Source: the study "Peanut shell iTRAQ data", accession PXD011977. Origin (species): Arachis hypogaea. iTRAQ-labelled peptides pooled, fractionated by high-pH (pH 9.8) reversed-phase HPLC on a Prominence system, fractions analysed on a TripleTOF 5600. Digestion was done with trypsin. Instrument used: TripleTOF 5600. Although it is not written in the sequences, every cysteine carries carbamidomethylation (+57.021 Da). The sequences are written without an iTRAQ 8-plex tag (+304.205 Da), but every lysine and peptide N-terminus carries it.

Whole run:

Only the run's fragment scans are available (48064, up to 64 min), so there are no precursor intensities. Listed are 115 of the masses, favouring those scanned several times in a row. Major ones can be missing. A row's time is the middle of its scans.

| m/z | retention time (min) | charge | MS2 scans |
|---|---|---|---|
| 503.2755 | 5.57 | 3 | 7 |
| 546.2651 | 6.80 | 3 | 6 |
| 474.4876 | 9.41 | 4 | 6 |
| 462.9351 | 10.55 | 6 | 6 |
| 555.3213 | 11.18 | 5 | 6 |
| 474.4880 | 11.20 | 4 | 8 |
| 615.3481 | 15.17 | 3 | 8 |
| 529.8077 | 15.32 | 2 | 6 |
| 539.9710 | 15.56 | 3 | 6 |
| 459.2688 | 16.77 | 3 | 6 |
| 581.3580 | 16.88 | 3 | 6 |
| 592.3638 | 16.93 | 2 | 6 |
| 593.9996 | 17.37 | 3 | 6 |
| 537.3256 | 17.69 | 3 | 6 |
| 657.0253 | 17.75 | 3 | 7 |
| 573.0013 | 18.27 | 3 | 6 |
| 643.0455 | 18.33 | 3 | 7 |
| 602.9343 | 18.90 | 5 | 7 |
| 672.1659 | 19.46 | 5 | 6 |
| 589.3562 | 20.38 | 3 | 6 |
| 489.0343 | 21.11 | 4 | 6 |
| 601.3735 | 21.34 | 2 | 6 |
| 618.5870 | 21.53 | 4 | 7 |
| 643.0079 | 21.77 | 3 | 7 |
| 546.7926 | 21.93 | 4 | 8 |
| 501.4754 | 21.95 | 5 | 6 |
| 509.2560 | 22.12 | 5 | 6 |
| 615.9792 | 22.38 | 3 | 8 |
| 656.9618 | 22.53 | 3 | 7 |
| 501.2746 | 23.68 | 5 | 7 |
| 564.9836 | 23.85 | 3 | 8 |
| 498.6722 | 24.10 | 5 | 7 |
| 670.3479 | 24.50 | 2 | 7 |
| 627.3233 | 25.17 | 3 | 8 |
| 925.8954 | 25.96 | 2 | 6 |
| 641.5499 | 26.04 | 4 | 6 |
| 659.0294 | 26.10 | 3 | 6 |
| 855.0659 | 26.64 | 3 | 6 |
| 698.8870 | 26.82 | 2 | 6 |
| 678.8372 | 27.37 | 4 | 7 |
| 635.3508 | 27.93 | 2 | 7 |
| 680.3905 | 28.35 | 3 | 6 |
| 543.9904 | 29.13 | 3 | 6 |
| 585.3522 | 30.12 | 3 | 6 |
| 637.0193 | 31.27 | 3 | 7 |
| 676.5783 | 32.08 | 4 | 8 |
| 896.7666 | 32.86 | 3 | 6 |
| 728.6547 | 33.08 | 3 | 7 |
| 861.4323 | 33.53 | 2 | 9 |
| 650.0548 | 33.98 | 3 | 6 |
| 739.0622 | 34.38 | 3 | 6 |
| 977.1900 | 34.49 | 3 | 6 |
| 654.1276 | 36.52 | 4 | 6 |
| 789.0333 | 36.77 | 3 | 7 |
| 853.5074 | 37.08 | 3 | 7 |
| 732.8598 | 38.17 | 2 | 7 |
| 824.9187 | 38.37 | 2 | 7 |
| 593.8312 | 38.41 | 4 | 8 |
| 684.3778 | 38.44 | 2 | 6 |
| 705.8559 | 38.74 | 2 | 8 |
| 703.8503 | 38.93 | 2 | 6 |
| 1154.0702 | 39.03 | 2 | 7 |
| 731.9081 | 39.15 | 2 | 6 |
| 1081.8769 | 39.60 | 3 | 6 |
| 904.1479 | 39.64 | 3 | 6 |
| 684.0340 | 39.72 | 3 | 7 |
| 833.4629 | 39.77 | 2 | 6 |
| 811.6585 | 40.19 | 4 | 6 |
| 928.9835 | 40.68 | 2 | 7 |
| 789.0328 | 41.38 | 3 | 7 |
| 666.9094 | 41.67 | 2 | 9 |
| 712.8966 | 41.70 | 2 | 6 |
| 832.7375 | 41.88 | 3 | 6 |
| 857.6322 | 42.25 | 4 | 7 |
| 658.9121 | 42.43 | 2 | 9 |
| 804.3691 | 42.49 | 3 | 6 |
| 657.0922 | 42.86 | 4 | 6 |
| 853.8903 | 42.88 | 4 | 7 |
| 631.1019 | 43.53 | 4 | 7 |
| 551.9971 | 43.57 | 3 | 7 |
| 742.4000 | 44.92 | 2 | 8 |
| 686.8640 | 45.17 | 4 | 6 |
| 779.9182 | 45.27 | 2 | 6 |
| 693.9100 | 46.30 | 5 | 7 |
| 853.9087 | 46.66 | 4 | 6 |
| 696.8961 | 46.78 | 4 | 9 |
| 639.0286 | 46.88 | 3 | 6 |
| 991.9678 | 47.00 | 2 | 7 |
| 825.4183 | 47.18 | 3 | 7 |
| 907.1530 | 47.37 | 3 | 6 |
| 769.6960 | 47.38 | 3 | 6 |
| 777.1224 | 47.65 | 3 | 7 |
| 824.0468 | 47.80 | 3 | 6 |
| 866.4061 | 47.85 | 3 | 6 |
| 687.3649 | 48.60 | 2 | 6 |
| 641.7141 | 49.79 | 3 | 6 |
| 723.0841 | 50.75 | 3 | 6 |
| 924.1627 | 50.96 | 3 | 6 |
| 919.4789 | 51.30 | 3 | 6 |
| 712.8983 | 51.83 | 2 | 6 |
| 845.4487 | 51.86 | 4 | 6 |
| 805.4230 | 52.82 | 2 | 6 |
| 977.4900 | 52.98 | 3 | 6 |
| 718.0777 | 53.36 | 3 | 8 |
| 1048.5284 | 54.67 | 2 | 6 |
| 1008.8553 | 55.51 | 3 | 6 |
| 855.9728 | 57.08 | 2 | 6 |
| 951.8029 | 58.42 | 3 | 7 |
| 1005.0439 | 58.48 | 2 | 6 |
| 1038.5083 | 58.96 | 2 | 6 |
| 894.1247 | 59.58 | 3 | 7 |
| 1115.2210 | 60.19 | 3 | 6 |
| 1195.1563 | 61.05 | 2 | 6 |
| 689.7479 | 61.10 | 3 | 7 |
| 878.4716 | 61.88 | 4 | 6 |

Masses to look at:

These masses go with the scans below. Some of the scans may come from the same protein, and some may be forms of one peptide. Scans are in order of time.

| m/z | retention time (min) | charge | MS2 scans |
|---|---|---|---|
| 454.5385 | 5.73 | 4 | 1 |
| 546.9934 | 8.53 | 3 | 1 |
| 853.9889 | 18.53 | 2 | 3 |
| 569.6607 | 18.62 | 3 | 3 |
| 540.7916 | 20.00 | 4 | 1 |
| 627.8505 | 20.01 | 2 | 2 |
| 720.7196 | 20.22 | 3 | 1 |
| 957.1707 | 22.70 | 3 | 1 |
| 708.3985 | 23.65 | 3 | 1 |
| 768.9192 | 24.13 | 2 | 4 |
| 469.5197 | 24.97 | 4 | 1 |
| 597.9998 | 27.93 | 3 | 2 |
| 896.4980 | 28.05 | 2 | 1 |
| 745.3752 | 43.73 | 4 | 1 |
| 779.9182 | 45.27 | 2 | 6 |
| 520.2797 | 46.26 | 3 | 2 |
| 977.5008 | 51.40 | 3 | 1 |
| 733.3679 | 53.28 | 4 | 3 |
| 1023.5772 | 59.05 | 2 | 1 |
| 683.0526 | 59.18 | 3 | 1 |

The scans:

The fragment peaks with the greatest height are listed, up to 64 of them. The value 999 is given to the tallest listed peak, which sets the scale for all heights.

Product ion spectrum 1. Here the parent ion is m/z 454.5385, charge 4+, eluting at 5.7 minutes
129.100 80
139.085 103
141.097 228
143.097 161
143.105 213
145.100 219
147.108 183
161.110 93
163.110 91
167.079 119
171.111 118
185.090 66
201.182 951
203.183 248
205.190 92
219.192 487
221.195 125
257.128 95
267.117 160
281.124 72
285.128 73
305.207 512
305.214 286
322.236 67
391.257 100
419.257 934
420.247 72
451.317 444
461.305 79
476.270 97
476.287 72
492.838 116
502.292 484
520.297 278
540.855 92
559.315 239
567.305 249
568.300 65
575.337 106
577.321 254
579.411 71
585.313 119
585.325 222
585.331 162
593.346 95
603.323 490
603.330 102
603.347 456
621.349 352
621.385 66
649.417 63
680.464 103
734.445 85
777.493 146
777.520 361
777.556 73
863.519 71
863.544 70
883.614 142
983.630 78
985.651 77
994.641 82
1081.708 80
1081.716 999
Explained peaks: y1 +K at 451.317, y2 +K at 883.614, y3^2+ +T at 492.838, y4 +P at 1081.716, b1 +N at 419.257, b2 +T at 520.297, b3 +T at 621.349, b4 +I at 734.445, b2-H2O at 502.292, b3-H2O at 603.347, a1 at 391.257, a3 at 593.346, cleaved tag at 305.214
Interpretation: NTTIPTKK - 99%
From: Heat shock cognate 70 kDa protein (Ahy_A04g017187, A0A445DA98)

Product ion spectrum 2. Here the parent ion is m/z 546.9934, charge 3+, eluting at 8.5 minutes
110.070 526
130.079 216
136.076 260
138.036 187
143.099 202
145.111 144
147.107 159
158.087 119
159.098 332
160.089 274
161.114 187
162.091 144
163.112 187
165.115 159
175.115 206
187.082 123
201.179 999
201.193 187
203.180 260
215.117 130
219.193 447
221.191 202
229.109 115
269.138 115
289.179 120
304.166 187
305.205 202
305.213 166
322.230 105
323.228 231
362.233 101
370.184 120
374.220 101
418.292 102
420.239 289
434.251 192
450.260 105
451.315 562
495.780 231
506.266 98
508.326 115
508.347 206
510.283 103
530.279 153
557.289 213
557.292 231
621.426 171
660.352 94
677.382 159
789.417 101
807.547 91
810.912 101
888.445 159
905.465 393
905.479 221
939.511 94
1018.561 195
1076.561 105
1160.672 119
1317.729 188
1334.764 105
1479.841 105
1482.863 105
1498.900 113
Explained peaks: y1 +K at 451.315, y2 +G at 508.347, y3 +L at 621.426, b3 +TRD at 677.382, b5 +NN at 905.479, b6 +L at 1018.561, b3-NH3 at 660.352, b5-NH3 at 888.445, cleaved tag at 305.213
Interpretation: TRDNNLLGK - 90%
From: Heat shock cognate 70 kDa protein (Ahy_A04g017187, A0A445DA98)

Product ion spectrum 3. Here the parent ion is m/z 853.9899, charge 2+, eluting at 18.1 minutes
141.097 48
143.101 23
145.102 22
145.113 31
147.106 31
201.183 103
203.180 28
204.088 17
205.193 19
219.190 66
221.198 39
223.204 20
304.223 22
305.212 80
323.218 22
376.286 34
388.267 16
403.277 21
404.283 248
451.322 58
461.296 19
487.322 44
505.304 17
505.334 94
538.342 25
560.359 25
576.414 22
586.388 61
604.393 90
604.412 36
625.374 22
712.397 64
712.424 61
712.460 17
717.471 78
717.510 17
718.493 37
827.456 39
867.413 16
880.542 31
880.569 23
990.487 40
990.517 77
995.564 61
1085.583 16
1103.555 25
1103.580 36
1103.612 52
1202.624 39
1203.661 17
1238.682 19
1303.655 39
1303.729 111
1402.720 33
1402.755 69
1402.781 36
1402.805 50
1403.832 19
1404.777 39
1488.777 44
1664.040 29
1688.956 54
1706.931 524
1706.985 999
Explained peaks: y1 +K at 451.322, y2 +S at 538.342, y3 +S at 625.374, y4 +S at 712.424, y5 +D at 827.456, y6 +Y at 990.517, y7 +I at 1103.580, y9 +TV at 1303.729, b1 +V at 404.283, b2 +T at 505.334, b3 +V at 604.393, b4 +I at 717.471, b5 +Y at 880.542, b6 +D at 995.564, y7-H2O at 1085.583, b2-H2O at 487.322, b3-H2O at 586.388, a1 at 376.286, parent at 1706.985, cleaved tag at 305.212
Interpretation: VTVIYDSSSK - 99%
From: Legume lectin domain-containing protein (Ahy_A09g041436, A0A445BCS4)

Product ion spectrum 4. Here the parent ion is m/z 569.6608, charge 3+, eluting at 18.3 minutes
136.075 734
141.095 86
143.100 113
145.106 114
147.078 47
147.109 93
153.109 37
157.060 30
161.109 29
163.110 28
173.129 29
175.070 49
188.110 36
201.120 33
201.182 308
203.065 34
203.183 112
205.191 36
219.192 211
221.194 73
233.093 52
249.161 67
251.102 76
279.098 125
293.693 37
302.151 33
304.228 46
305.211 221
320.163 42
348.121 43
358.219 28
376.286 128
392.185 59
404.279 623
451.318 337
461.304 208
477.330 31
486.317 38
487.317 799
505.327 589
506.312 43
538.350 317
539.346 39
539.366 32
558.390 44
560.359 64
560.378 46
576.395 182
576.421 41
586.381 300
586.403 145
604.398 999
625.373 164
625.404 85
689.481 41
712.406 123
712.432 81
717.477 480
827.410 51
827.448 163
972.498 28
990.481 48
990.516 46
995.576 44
Same neutral mass as scan 3, in a different charge state and at about the same time. Shared peaks include that scan's b3, b4, b6, y1, y2, y3, y5 and y6.
Explained peaks: y1 +K at 451.318, y2 +S at 538.350, y3 +S at 625.373, y4 +S at 712.406, y5 +D at 827.448, y6 +Y at 990.516, b1 +V at 404.279, b2 +T at 505.327, b3 +V at 604.398, b4 +I at 717.477, b6 +YD at 995.576, y6-H2O at 972.498, b2-H2O at 487.317, b3-H2O at 586.381, a1 at 376.286, a2 at 477.330, a3 at 576.395, a4 at 689.481, int SS-H2O at 157.060, int SS at 175.070, int DS at 203.065, int YD-CO at 251.102, int YD at 279.098, int IYD at 392.185, immonium Y at 136.075, cleaved tag at 305.211
Interpretation: VTVIYDSSSK - 99%
From: Legume lectin domain-containing protein (Ahy_A09g041436, A0A445BCS4)

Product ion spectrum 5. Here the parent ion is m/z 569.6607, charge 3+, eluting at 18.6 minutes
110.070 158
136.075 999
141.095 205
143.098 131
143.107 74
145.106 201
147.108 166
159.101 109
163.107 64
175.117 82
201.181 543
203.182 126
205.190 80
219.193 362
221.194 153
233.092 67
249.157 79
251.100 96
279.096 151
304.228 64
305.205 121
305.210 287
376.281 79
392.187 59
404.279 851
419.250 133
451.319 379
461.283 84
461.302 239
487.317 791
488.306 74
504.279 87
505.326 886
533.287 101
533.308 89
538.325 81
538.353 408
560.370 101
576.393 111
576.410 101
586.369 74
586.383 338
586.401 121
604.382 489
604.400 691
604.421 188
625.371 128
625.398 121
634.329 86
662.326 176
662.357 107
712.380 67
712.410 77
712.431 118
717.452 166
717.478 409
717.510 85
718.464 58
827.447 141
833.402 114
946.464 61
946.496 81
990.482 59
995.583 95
The same precursor as scan 4 and at about the same time. Recurring here: scan 4's b3, b4, b6, y1, y2, y3, y4 and y5.
Explained peaks: y1 +K at 451.319, y2 +S at 538.353, y3 +S at 625.371, y4 +S at 712.410, y5 +D at 827.447, b1 +V at 404.279, b2 +T at 505.326, b3 +V at 604.400, b4 +I at 717.478, b6 +YD at 995.583, b2-H2O at 487.317, b3-H2O at 586.383, a1 at 376.281, a3 at 576.410, int YD at 279.096, immonium Y at 136.075, cleaved tag at 305.210
Interpretation: VTVIYDSSSK - 99%
From: Legume lectin domain-containing protein (Ahy_A09g041436, A0A445BCS4)

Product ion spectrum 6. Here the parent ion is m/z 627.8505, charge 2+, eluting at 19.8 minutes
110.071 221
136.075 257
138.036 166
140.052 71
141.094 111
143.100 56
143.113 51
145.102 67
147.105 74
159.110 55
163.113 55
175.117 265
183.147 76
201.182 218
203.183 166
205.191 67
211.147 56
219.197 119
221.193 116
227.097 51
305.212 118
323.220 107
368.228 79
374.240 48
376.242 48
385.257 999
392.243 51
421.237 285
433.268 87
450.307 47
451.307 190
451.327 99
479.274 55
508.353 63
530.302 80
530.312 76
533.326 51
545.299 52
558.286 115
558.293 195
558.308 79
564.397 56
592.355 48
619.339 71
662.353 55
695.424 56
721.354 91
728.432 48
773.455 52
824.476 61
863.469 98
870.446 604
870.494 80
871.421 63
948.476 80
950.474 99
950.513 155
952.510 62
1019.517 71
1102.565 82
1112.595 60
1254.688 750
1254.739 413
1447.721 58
Explained peaks: y1 +R at 175.117, y3 +PL at 385.257, y7 at 863.469, b1 +S at 392.243, b2 +S at 479.274, b3 +L at 592.355, b5 +YD at 870.446, y3-NH3 at 368.228, parent-NH3^2+ at 619.339, parent at 1254.688, immonium Y at 136.075, cleaved tag at 305.212
Interpretation: SSLYDPLR - 90%
From: Tyrosinase copper-binding domain-containing protein (Ahy_A03g011634, A0A445DRA1)

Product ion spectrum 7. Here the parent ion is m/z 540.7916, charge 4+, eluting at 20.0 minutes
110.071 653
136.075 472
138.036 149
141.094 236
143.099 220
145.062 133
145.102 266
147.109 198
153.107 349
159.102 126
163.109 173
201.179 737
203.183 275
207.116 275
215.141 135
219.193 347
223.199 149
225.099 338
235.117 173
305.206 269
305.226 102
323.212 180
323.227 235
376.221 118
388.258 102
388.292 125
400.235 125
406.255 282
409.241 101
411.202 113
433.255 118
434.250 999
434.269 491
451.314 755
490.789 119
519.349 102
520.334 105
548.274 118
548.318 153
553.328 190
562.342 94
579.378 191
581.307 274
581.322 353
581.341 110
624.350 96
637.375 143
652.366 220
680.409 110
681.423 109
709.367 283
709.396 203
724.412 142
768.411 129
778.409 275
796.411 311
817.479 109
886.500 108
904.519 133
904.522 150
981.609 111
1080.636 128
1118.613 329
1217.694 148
Explained peaks: y1 +K at 451.314, y2 +Q at 579.378, y4 +HT at 817.479, y4^2+ at 409.241, y5 +S at 904.519, y7 +N(deam)V at 1118.613, y8 +V at 1217.694, b1 +E at 434.250, b2 +F at 581.322, b3 +A at 652.366, b4 +G at 709.396, b5 +S at 796.411, y2-NH3 at 562.342, y4-H2O^2+ at 400.235, y5-H2O at 886.500, b5-H2O at 778.409, a1 at 406.255, a2 at 553.328, immonium H at 110.071
Interpretation: EFAGSFVN(deam)VSHTQK - 90%
From: Tyrosinase copper-binding domain-containing protein (Ahy_A03g011634, A0A445DRA1)

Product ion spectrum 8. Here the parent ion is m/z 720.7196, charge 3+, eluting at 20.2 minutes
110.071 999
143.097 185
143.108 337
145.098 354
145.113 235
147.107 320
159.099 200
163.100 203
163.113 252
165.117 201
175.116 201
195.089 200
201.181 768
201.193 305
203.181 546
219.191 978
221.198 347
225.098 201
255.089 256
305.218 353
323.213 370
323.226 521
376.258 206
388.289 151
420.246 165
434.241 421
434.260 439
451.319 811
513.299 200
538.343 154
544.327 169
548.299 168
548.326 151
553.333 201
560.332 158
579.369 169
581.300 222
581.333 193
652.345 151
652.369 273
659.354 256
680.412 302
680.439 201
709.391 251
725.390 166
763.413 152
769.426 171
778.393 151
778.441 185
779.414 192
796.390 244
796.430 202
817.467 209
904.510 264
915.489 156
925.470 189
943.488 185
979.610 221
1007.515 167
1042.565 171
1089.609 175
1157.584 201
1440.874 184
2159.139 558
Same neutral mass as scan 7, at another charge and at about the same time. Shared peaks include that scan's b1, b2, b3, b4, y1, y2 and y5.
Explained peaks: y1 +K at 451.319, y2 +Q at 579.369, y3 +T at 680.412, y5 +SH at 904.510, b1 +E at 434.260, b2 +F at 581.333, b3 +A at 652.369, b4 +G at 709.391, b5 +S at 796.430, b6 +F at 943.488, b7 +V at 1042.565, b8 +N(deam) at 1157.584, b5-H2O at 778.393, b6-H2O at 925.470, a2 at 553.333, immonium H at 110.071, cleaved tag at 305.218
Interpretation: EFAGSFVN(deam)VSHTQK - 95%
From: Tyrosinase copper-binding domain-containing protein (Ahy_A03g011634, A0A445DRA1)

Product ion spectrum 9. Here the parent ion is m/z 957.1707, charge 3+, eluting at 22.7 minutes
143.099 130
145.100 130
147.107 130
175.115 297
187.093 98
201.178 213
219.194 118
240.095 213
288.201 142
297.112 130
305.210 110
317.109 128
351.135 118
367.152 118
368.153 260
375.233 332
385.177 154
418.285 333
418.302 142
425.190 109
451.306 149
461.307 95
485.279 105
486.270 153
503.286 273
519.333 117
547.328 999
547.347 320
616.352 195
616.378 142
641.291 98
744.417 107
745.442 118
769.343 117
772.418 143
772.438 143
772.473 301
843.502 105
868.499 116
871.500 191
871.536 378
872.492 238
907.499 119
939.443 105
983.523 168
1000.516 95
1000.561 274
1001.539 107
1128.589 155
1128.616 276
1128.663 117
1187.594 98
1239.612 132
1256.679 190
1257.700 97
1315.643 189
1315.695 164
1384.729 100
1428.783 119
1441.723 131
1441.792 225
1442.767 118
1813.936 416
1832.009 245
Explained peaks: y2 +LR at 288.201, y3 +S at 375.233, y4 +Q at 503.286, y5 +I at 616.378, y7 +QQ at 872.492, y8 +Q at 1000.561, y9 +Q at 1128.616, y10 +Q at 1256.679, y11 +Q at 1384.729, y12 +G at 1441.723, b1 +L at 418.302, b2 +E at 547.347, b4 +PQ at 772.438, b5 +V at 871.536, b9 at 1315.695, b10 +L at 1428.783, y4-H2O at 485.279, y4-NH3 at 486.270, y8-NH3 at 983.523, int SND at 317.109, int PQVSND at 641.291
Interpretation: LEPQVSNDQLGQQQQQQIQSLR - 99%
From: Transcriptional corepressor SEUSS (Ahy_A08g038130, A0A445BSY5)

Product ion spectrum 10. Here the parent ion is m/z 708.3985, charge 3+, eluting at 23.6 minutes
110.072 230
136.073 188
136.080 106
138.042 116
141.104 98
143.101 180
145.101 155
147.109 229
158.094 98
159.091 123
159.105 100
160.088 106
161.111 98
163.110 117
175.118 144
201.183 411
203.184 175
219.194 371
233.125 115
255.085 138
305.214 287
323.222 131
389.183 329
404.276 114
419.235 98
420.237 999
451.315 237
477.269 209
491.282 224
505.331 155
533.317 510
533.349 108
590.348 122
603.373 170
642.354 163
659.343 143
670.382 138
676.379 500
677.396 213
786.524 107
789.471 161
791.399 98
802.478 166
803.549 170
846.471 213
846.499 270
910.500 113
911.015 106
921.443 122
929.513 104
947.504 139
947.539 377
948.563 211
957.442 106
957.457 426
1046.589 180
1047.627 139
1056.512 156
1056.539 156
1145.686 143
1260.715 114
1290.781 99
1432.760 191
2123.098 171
Explained peaks: y1 +K at 451.315, b4 at 603.373, b6 +QA at 802.478, cleaved tag at 305.214
Interpretation: GAAVQAAILSGEGNEK - 35%; alternatively DLFTENHRELLK - 15%
The evidence is split between these peptides.
From: Heat shock cognate 70 kDa protein (Ahy_A04g017187, A0A445DA98), if the peptide is right

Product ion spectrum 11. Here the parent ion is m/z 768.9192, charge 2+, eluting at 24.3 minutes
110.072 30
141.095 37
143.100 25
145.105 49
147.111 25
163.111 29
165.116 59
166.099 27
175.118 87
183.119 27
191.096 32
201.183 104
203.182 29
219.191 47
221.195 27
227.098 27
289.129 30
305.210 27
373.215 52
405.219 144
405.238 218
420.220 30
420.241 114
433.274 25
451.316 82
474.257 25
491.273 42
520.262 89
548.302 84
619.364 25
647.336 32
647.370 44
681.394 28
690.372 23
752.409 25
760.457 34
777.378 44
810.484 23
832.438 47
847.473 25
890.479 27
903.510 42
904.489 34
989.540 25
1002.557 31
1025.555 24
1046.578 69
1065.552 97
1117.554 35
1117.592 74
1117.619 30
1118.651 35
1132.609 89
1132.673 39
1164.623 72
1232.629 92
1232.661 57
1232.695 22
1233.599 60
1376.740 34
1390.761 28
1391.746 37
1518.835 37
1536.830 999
Explained peaks: y1 +R at 175.118, y4 +N(deam)VM at 520.262, y6 +GL at 690.372, y7 +S at 777.378, y8 +I at 890.479, y9 +V at 989.540, y10 +G at 1046.578, y11 +A at 1117.592, b1 +D at 420.241, b2 +A at 491.273, b3 +G at 548.302, b4 +V at 647.370, b5 +I at 760.457, b6 +S at 847.473, b7 +G at 904.489, b9 +LN(deam) at 1132.609, y2-NH3 at 289.129, parent at 1536.830, cleaved tag at 305.210
Interpretation: DAGVISGLN(deam)VMR - 99%
From: a variant or close relative of Heat shock cognate 70 kDa protein (Ahy_A04g017187, A0A445DA98)

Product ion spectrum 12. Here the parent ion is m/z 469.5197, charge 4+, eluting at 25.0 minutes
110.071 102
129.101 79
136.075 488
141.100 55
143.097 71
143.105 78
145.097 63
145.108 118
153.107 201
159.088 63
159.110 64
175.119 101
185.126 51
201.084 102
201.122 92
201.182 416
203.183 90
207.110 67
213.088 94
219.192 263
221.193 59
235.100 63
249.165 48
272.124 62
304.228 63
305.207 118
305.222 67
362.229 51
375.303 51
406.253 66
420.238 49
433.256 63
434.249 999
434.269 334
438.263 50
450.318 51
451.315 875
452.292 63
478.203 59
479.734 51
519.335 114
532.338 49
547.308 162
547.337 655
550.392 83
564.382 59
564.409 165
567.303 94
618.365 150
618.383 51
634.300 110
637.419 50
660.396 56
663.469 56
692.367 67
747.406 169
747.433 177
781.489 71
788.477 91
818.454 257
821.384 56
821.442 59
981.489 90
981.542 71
Explained peaks: y1 +K at 451.315, y2 +V at 550.392, y3 +S at 637.419, b1 +E at 434.249, b2 +I at 547.337, b3 +A at 618.383, b4 +E at 747.406, b5 +A at 818.454, a1 at 406.253, a2 at 519.335, int IA at 185.126, int AEA at 272.124, immonium Y at 136.075
Interpretation: EIAEAYLGSSVK - 99%
From: a variant or close relative of Heat shock cognate 70 kDa protein (Ahy_A04g017187, A0A445DA98)

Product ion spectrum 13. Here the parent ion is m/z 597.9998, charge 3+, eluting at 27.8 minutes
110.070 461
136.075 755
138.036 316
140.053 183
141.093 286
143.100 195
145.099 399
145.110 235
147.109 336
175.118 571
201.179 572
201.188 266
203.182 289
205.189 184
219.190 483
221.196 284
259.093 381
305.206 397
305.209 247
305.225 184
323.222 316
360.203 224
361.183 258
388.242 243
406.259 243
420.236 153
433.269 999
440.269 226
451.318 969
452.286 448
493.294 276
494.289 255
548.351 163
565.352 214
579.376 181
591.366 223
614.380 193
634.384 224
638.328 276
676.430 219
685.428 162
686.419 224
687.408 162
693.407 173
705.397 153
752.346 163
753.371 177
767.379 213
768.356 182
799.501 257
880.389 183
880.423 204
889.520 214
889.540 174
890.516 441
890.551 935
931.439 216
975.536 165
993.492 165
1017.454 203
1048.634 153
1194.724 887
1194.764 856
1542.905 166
Explained peaks: y1 +R at 175.118, y3 +GE at 361.183, y6 +VYE at 752.346, y7 +Q at 880.423, y8 +I at 993.492, b1 +Q at 433.269, b4 +PGV at 686.419, b5 +L at 799.501, immonium Y at 136.075
Interpretation: QPGVLIQVYEGER - 99%
From: Heat shock cognate 70 kDa protein (Ahy_A04g017187, A0A445DA98)

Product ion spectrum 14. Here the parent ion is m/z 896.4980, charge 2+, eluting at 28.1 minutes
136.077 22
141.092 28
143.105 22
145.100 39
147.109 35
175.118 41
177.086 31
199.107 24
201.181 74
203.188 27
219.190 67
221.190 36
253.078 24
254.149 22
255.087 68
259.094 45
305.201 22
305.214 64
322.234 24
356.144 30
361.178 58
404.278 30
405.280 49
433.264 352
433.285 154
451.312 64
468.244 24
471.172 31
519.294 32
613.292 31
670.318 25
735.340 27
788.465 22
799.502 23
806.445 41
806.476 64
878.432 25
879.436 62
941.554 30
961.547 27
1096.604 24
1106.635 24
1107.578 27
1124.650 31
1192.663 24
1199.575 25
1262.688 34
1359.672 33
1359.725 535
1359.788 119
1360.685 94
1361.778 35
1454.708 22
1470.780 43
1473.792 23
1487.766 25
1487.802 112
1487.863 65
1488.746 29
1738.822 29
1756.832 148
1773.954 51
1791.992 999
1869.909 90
Explained peaks: y1 +R at 175.118, y3 +GE at 361.178, y11 at 1262.688, y12 +P at 1359.725, b1 +Q at 433.264, b5 at 799.502, y6-NH3 at 735.340, a1 at 405.280, parent at 1791.992, int PGV at 254.149, immonium Y at 136.077, cleaved tag at 305.214
Interpretation: QPGVLIQVYEGER - 30%
From: Heat shock cognate 70 kDa protein (Ahy_A04g017187, A0A445DA98), if the peptide is right

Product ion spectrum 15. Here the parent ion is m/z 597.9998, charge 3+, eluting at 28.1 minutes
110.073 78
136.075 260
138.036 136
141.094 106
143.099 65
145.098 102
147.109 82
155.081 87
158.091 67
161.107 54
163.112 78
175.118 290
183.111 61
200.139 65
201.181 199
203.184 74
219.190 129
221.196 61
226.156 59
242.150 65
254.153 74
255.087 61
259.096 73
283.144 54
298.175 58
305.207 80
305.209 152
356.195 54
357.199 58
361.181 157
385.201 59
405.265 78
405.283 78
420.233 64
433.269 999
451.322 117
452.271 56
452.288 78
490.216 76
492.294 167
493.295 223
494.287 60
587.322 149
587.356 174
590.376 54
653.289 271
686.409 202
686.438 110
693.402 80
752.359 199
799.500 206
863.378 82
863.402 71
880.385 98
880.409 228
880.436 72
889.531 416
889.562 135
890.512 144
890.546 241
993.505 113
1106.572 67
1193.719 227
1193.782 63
The same precursor as scan 13 and at about the same time. Recurring here: that scan's b1, b4, b5, y1, y3, y6, y7 and y8.
Explained peaks: y1 +R at 175.118, y3 +GE at 361.181, y5 +YE at 653.289, y6 +V at 752.359, y7 +Q at 880.409, y8 +I at 993.505, y9 +L at 1106.572, b1 +Q at 433.269, b3 +PG at 587.356, b4 +V at 686.409, b5 +L at 799.500, y1-NH3 at 158.091, y7-NH3 at 863.378, a1 at 405.283, int PG at 155.081, int IQ at 242.150, immonium Y at 136.075, cleaved tag at 305.209
Interpretation: QPGVLIQVYEGER - 99%
From: Heat shock cognate 70 kDa protein (Ahy_A04g017187, A0A445DA98)

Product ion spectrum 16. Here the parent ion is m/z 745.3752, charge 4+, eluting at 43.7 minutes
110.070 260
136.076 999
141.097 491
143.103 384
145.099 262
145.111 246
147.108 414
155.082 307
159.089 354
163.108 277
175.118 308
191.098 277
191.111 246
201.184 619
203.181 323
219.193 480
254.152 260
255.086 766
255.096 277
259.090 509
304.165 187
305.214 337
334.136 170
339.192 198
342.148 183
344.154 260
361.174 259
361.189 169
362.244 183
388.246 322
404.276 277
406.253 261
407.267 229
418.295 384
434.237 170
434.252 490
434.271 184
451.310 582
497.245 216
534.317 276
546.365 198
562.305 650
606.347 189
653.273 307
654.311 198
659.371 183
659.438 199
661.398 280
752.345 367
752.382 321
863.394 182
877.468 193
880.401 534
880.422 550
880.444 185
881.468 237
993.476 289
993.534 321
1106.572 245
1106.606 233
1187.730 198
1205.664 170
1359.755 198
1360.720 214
Explained peaks: y1 +R at 175.118, y2 +E at 304.165, y3 +G at 361.189, y5 +YE at 653.273, y6 +V at 752.345, y7 +Q at 880.422, y8 +I at 993.476, y8^2+ at 497.245, y9 +L at 1106.572, y10 +V at 1205.664, b1 +E at 434.252, b2 +Q at 562.305, y3-NH3 at 344.154, y7-NH3 at 863.394, b6-NH3 at 993.534, a1 at 406.253, a2 at 534.317, immonium Y at 136.076, cleaved tag at 305.214
Interpretation: EQIFSTYSDNQPGVLIQVYEGER isolated at M+2 - 60%; alternatively EQIFSTYSDN(deam)QPGVLIQVYEGER isolated at M+1 - 25%; alternatively EQIFSTYSDNQ(deam)PGVLIQVYEGER isolated at M+1 - 5%
Deamidation and a 13C precursor both add about 1 Da.
From: a variant or close relative of Heat shock cognate 70 kDa protein (Ahy_A04g017187, A0A445DA98)

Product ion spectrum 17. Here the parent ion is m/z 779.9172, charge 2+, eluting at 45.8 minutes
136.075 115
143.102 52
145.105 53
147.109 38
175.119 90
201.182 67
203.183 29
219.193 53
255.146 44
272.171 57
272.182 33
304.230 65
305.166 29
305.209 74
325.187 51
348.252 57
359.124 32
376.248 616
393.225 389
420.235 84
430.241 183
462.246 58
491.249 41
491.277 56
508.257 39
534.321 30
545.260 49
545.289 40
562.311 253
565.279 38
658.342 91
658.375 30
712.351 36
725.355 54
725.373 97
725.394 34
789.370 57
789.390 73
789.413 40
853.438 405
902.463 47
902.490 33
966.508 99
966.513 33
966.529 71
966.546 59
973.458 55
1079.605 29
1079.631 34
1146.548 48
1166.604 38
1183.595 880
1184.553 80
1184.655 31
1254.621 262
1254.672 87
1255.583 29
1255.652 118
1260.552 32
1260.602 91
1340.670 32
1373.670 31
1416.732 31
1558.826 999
Explained peaks: y1 +R at 175.119, y3 +AF at 393.225, y4 +N(deam) at 508.257, y5 +G at 565.279, y6 +F at 712.351, y8 +NF at 973.458, y10 +PL at 1183.595, b1 +A at 376.248, b8 at 1166.604, y2-NH3 at 305.166, a1 at 348.252, int PLN at 325.187
Interpretation: APLNFFGN(deam)AFR - 99%
From: Tyrosinase copper-binding domain-containing protein (Ahy_A03g011634, A0A445DRA1)

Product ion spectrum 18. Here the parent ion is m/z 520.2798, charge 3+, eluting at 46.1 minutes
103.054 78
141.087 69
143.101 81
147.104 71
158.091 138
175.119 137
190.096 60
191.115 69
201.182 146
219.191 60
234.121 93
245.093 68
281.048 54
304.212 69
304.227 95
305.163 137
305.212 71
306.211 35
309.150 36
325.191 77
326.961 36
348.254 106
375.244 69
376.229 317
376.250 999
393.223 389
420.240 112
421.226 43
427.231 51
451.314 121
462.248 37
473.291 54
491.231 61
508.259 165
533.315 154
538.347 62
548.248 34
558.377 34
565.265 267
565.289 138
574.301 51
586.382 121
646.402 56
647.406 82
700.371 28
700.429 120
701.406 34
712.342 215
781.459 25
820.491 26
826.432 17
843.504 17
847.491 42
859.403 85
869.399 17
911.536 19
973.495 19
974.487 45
Same neutral mass as scan 17, in a different charge state and at about the same time. Recurring here: that scan's b1, y1, y3, y4 and y6.
Explained peaks: y1 +R at 175.119, y3 +AF at 393.223, y4 +N(deam) at 508.259, y5 +G at 565.265, y6 +F at 712.342, y7 +F at 859.403, b1 +A at 376.250, b3 +PL at 586.382, b4 +N at 700.429, b5 +F at 847.491, y1-NH3 at 158.091, y2-NH3 at 305.163, y4-NH3 at 491.231, y5-NH3 at 548.248, a1 at 348.254, cleaved tag at 305.212
Interpretation: APLNFFGN(deam)AFR - 99%
From: Tyrosinase copper-binding domain-containing protein (Ahy_A03g011634, A0A445DRA1)

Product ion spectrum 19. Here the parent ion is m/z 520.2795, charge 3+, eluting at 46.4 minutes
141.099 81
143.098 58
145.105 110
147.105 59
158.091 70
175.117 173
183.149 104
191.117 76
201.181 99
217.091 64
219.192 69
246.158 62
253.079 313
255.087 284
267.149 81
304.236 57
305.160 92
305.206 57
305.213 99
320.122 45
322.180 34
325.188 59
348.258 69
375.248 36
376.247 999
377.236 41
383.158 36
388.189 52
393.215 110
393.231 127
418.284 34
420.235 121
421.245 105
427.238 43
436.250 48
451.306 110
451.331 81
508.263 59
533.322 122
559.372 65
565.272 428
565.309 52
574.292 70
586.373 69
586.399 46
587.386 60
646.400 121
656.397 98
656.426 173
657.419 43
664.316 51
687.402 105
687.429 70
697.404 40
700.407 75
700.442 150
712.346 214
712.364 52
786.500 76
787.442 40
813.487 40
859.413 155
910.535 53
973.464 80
Same precursor as scan 18 and at about the same time. Recurring here: scan 18's b1, b4, y1, y3, y5, y6 and y7.
Explained peaks: y1 +R at 175.117, y3 +AF at 393.231, y5 +GN(deam) at 565.272, y6 +F at 712.346, y7 +F at 859.413, y8 +N at 973.464, b1 +A at 376.247, b4 +PLN at 700.442, y1-NH3 at 158.091, y2-NH3 at 305.160, a1 at 348.258, int PLN at 325.188, cleaved tag at 305.213
Interpretation: APLNFFGN(deam)AFR - 98%
From: Tyrosinase copper-binding domain-containing protein (Ahy_A03g011634, A0A445DRA1)

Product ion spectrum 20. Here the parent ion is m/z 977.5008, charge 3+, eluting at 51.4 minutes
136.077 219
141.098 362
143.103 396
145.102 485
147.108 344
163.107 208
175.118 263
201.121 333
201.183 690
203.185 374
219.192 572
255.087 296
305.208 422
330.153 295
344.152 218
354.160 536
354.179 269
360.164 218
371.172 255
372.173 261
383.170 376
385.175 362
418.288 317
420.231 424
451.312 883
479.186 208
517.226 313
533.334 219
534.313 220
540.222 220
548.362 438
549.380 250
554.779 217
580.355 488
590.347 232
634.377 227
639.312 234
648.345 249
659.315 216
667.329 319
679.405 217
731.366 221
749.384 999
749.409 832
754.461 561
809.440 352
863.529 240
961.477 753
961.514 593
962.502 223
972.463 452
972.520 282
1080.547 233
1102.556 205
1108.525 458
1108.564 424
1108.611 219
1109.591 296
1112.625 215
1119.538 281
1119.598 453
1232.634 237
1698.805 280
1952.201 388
Explained peaks: y1 +K at 451.312, y4 +DEN at 809.440, y5 +Y at 972.520, y7 +LF at 1232.634, b2 +DI at 533.334, b3 +T at 634.377, b4 +D at 749.409, b6 +PD at 961.477, b7 +F at 1108.564, b12 at 1698.805, y6-NH3 at 1102.556, immonium Y at 136.077
Interpretation: DITDPDFLESNFLFYDENK - 90%
From: Tyrosinase copper-binding domain-containing protein (Ahy_A03g011634, A0A445DRA1)

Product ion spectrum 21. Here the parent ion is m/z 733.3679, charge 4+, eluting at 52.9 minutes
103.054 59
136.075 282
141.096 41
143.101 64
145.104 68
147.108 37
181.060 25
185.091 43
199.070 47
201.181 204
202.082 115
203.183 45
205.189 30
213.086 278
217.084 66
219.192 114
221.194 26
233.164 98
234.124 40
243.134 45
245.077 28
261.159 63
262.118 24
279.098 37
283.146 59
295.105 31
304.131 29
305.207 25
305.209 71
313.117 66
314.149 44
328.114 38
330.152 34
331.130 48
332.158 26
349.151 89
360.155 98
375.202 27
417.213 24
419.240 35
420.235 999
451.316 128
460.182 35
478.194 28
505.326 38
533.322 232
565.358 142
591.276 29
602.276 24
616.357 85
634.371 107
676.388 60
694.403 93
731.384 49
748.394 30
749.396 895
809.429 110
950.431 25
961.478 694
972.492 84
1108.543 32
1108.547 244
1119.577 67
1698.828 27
Same neutral mass as scan 20, at another charge. Recurring here: scan 20's b2, b3, b4, b6, b7, b12, y1 and y4.
Explained peaks: y1 +K at 451.316, y2 +N at 565.358, y3 +E at 694.403, y4 +D at 809.429, y5 +Y at 972.492, b1 +D at 420.235, b2 +I at 533.322, b3 +T at 634.371, b4 +D at 749.396, b6 +PD at 961.478, b7 +F at 1108.547, b12 at 1698.828, y3-H2O at 676.388, b3-H2O at 616.357, b4-H2O at 731.384, a2 at 505.326, int DP-CO at 185.091, int SN at 202.082, int DP at 213.086, int FL-CO at 233.164, int NF-CO at 234.124, int LE at 243.134, int DE at 245.077, int FL at 261.159, int NF at 262.118, int YD at 279.098, int DPD at 328.114, int SNF at 349.151, int PDF at 360.155, int NFL at 375.202, int ESNF at 478.194, immonium Y at 136.075
Interpretation: DITDPDFLESNFLFYDENK - 99%
From: Tyrosinase copper-binding domain-containing protein (Ahy_A03g011634, A0A445DRA1)

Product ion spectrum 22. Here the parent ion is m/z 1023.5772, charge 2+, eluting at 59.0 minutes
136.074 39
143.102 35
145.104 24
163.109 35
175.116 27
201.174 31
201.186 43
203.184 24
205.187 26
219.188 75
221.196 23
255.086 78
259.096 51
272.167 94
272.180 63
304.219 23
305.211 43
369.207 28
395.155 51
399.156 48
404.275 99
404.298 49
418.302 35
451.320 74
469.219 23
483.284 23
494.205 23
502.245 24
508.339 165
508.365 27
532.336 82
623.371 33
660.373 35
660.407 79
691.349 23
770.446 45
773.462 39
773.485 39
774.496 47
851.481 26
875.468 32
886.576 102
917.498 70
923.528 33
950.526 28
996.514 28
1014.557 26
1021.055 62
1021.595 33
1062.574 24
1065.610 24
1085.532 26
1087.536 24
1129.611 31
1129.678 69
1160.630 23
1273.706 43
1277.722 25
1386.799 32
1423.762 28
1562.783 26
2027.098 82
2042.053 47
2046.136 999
Explained peaks: y1 +K at 451.320, y2 +G at 508.339, y3 +N(deam) at 623.371, y4 +F at 770.446, y5 +F at 917.498, b1 +V at 404.275, b2 +Q at 532.336, b3 +Q at 660.407, b4 +L at 773.485, b5 +L at 886.576, b9 at 1423.762, parent-H2O^2+ at 1014.557
Interpretation: VQQLLQDFFN(deam)GK - 99%
From: Heat shock cognate 70 kDa protein (Ahy_A04g017187, A0A445DA98)

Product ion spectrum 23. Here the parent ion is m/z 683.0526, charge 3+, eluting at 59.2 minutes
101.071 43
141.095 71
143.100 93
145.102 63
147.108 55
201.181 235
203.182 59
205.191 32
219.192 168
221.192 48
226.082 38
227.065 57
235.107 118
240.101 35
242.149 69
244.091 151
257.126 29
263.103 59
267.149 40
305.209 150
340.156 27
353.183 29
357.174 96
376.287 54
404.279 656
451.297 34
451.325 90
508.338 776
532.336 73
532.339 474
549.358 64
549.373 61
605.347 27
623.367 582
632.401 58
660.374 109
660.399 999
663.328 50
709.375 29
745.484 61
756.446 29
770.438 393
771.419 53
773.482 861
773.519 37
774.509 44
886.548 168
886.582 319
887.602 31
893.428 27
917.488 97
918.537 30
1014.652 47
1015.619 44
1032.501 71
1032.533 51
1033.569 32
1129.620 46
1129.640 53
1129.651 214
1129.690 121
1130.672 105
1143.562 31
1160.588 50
Explained peaks: y1 +K at 451.325, y2 +G at 508.338, y3 +N(deam) at 623.367, y4 +F at 770.438, y5 +F at 917.488, y6 +D at 1032.533, y7 +Q at 1160.588, b1 +V at 404.279, b2 +Q at 532.339, b3 +Q at 660.399, b4 +L at 773.482, b5 +L at 886.582, b7 +QD at 1129.651, y7-NH3 at 1143.562, b4-NH3 at 756.446, a1 at 376.287, a3 at 632.401, a4 at 745.484, int DF-CO at 235.107, int QL at 242.149, int QD at 244.091, int QQ at 257.126, int DF at 263.103, int LQD at 357.174, immonium Q at 101.071
Interpretation: VQQLLQDFFN(deam)GK isolated at M+1 - 90%
From: Heat shock cognate 70 kDa protein (Ahy_A04g017187, A0A445DA98)

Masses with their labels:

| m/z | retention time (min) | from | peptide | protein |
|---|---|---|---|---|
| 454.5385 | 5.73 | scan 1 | NTTIPTKK | Heat shock cognate 70 kDa protein (A0A445DA98) |
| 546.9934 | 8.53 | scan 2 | TRDNNLLGK | Heat shock cognate 70 kDa protein (A0A445DA98) |
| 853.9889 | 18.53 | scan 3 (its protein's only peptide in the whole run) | VTVIYDSSSK | Legume lectin domain-containing protein (A0A445BCS4) (rests on one peptide) |
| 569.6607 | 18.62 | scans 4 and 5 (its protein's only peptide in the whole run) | VTVIYDSSSK | Legume lectin domain-containing protein (A0A445BCS4) (rests on one peptide) |
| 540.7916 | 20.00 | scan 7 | EFAGSFVN(deam)VSHTQK | Tyrosinase copper-binding domain-containing protein (A0A445DRA1) |
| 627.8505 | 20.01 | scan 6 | SSLYDPLR | Tyrosinase copper-binding domain-containing protein (A0A445DRA1) |
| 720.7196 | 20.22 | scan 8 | EFAGSFVN(deam)VSHTQK | Tyrosinase copper-binding domain-containing protein (A0A445DRA1) |
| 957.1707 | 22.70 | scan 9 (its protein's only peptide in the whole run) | LEPQVSNDQLGQQQQQQIQSLR | Transcriptional corepressor SEUSS (A0A445BSY5) (rests on one peptide) |
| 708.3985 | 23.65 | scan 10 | GAAVQAAILSGEGNEK (only a guess) | Heat shock cognate 70 kDa protein (A0A445DA98), if the peptide is right |
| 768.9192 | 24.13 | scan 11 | DAGVISGLN(deam)VMR | a variant or close relative of Heat shock cognate 70 kDa protein (A0A445DA98) |
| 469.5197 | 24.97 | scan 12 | EIAEAYLGSSVK | a variant or close relative of Heat shock cognate 70 kDa protein (A0A445DA98) |
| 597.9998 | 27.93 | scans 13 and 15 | QPGVLIQVYEGER | Heat shock cognate 70 kDa protein (A0A445DA98) |
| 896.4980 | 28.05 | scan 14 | QPGVLIQVYEGER (only a guess) | Heat shock cognate 70 kDa protein (A0A445DA98), if the peptide is right |
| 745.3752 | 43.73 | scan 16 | EQIFSTYSDNQPGVLIQVYEGER isolated at M+2 (uncertain) | a variant or close relative of Heat shock cognate 70 kDa protein (A0A445DA98) |
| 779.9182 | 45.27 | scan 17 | APLNFFGN(deam)AFR | Tyrosinase copper-binding domain-containing protein (A0A445DRA1) |
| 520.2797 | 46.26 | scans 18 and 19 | APLNFFGN(deam)AFR | Tyrosinase copper-binding domain-containing protein (A0A445DRA1) |
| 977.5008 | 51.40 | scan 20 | DITDPDFLESNFLFYDENK | Tyrosinase copper-binding domain-containing protein (A0A445DRA1) |
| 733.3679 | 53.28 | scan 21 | DITDPDFLESNFLFYDENK | Tyrosinase copper-binding domain-containing protein (A0A445DRA1) |
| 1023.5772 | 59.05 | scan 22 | VQQLLQDFFN(deam)GK | Heat shock cognate 70 kDa protein (A0A445DA98) |
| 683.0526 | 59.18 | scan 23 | VQQLLQDFFN(deam)GK isolated at M+1 | Heat shock cognate 70 kDa protein (A0A445DA98) |

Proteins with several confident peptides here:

- Scans 1, 2, 11, 12, 13, 15, 16, 22 and 23: 7 peptides of Heat shock cognate 70 kDa protein (Ahy_A04g017187, A0A445DA98) or of its close relatives. Scans 10 and 14 may belong here too.
- Scans 6, 7, 8, 17, 18, 19, 20 and 21: 4 peptides of Tyrosinase copper-binding domain-containing protein (Ahy_A03g011634, A0A445DRA1). These scans cover residues 240-247, 288-298, 368-386 and 505-518 of its 571 residues.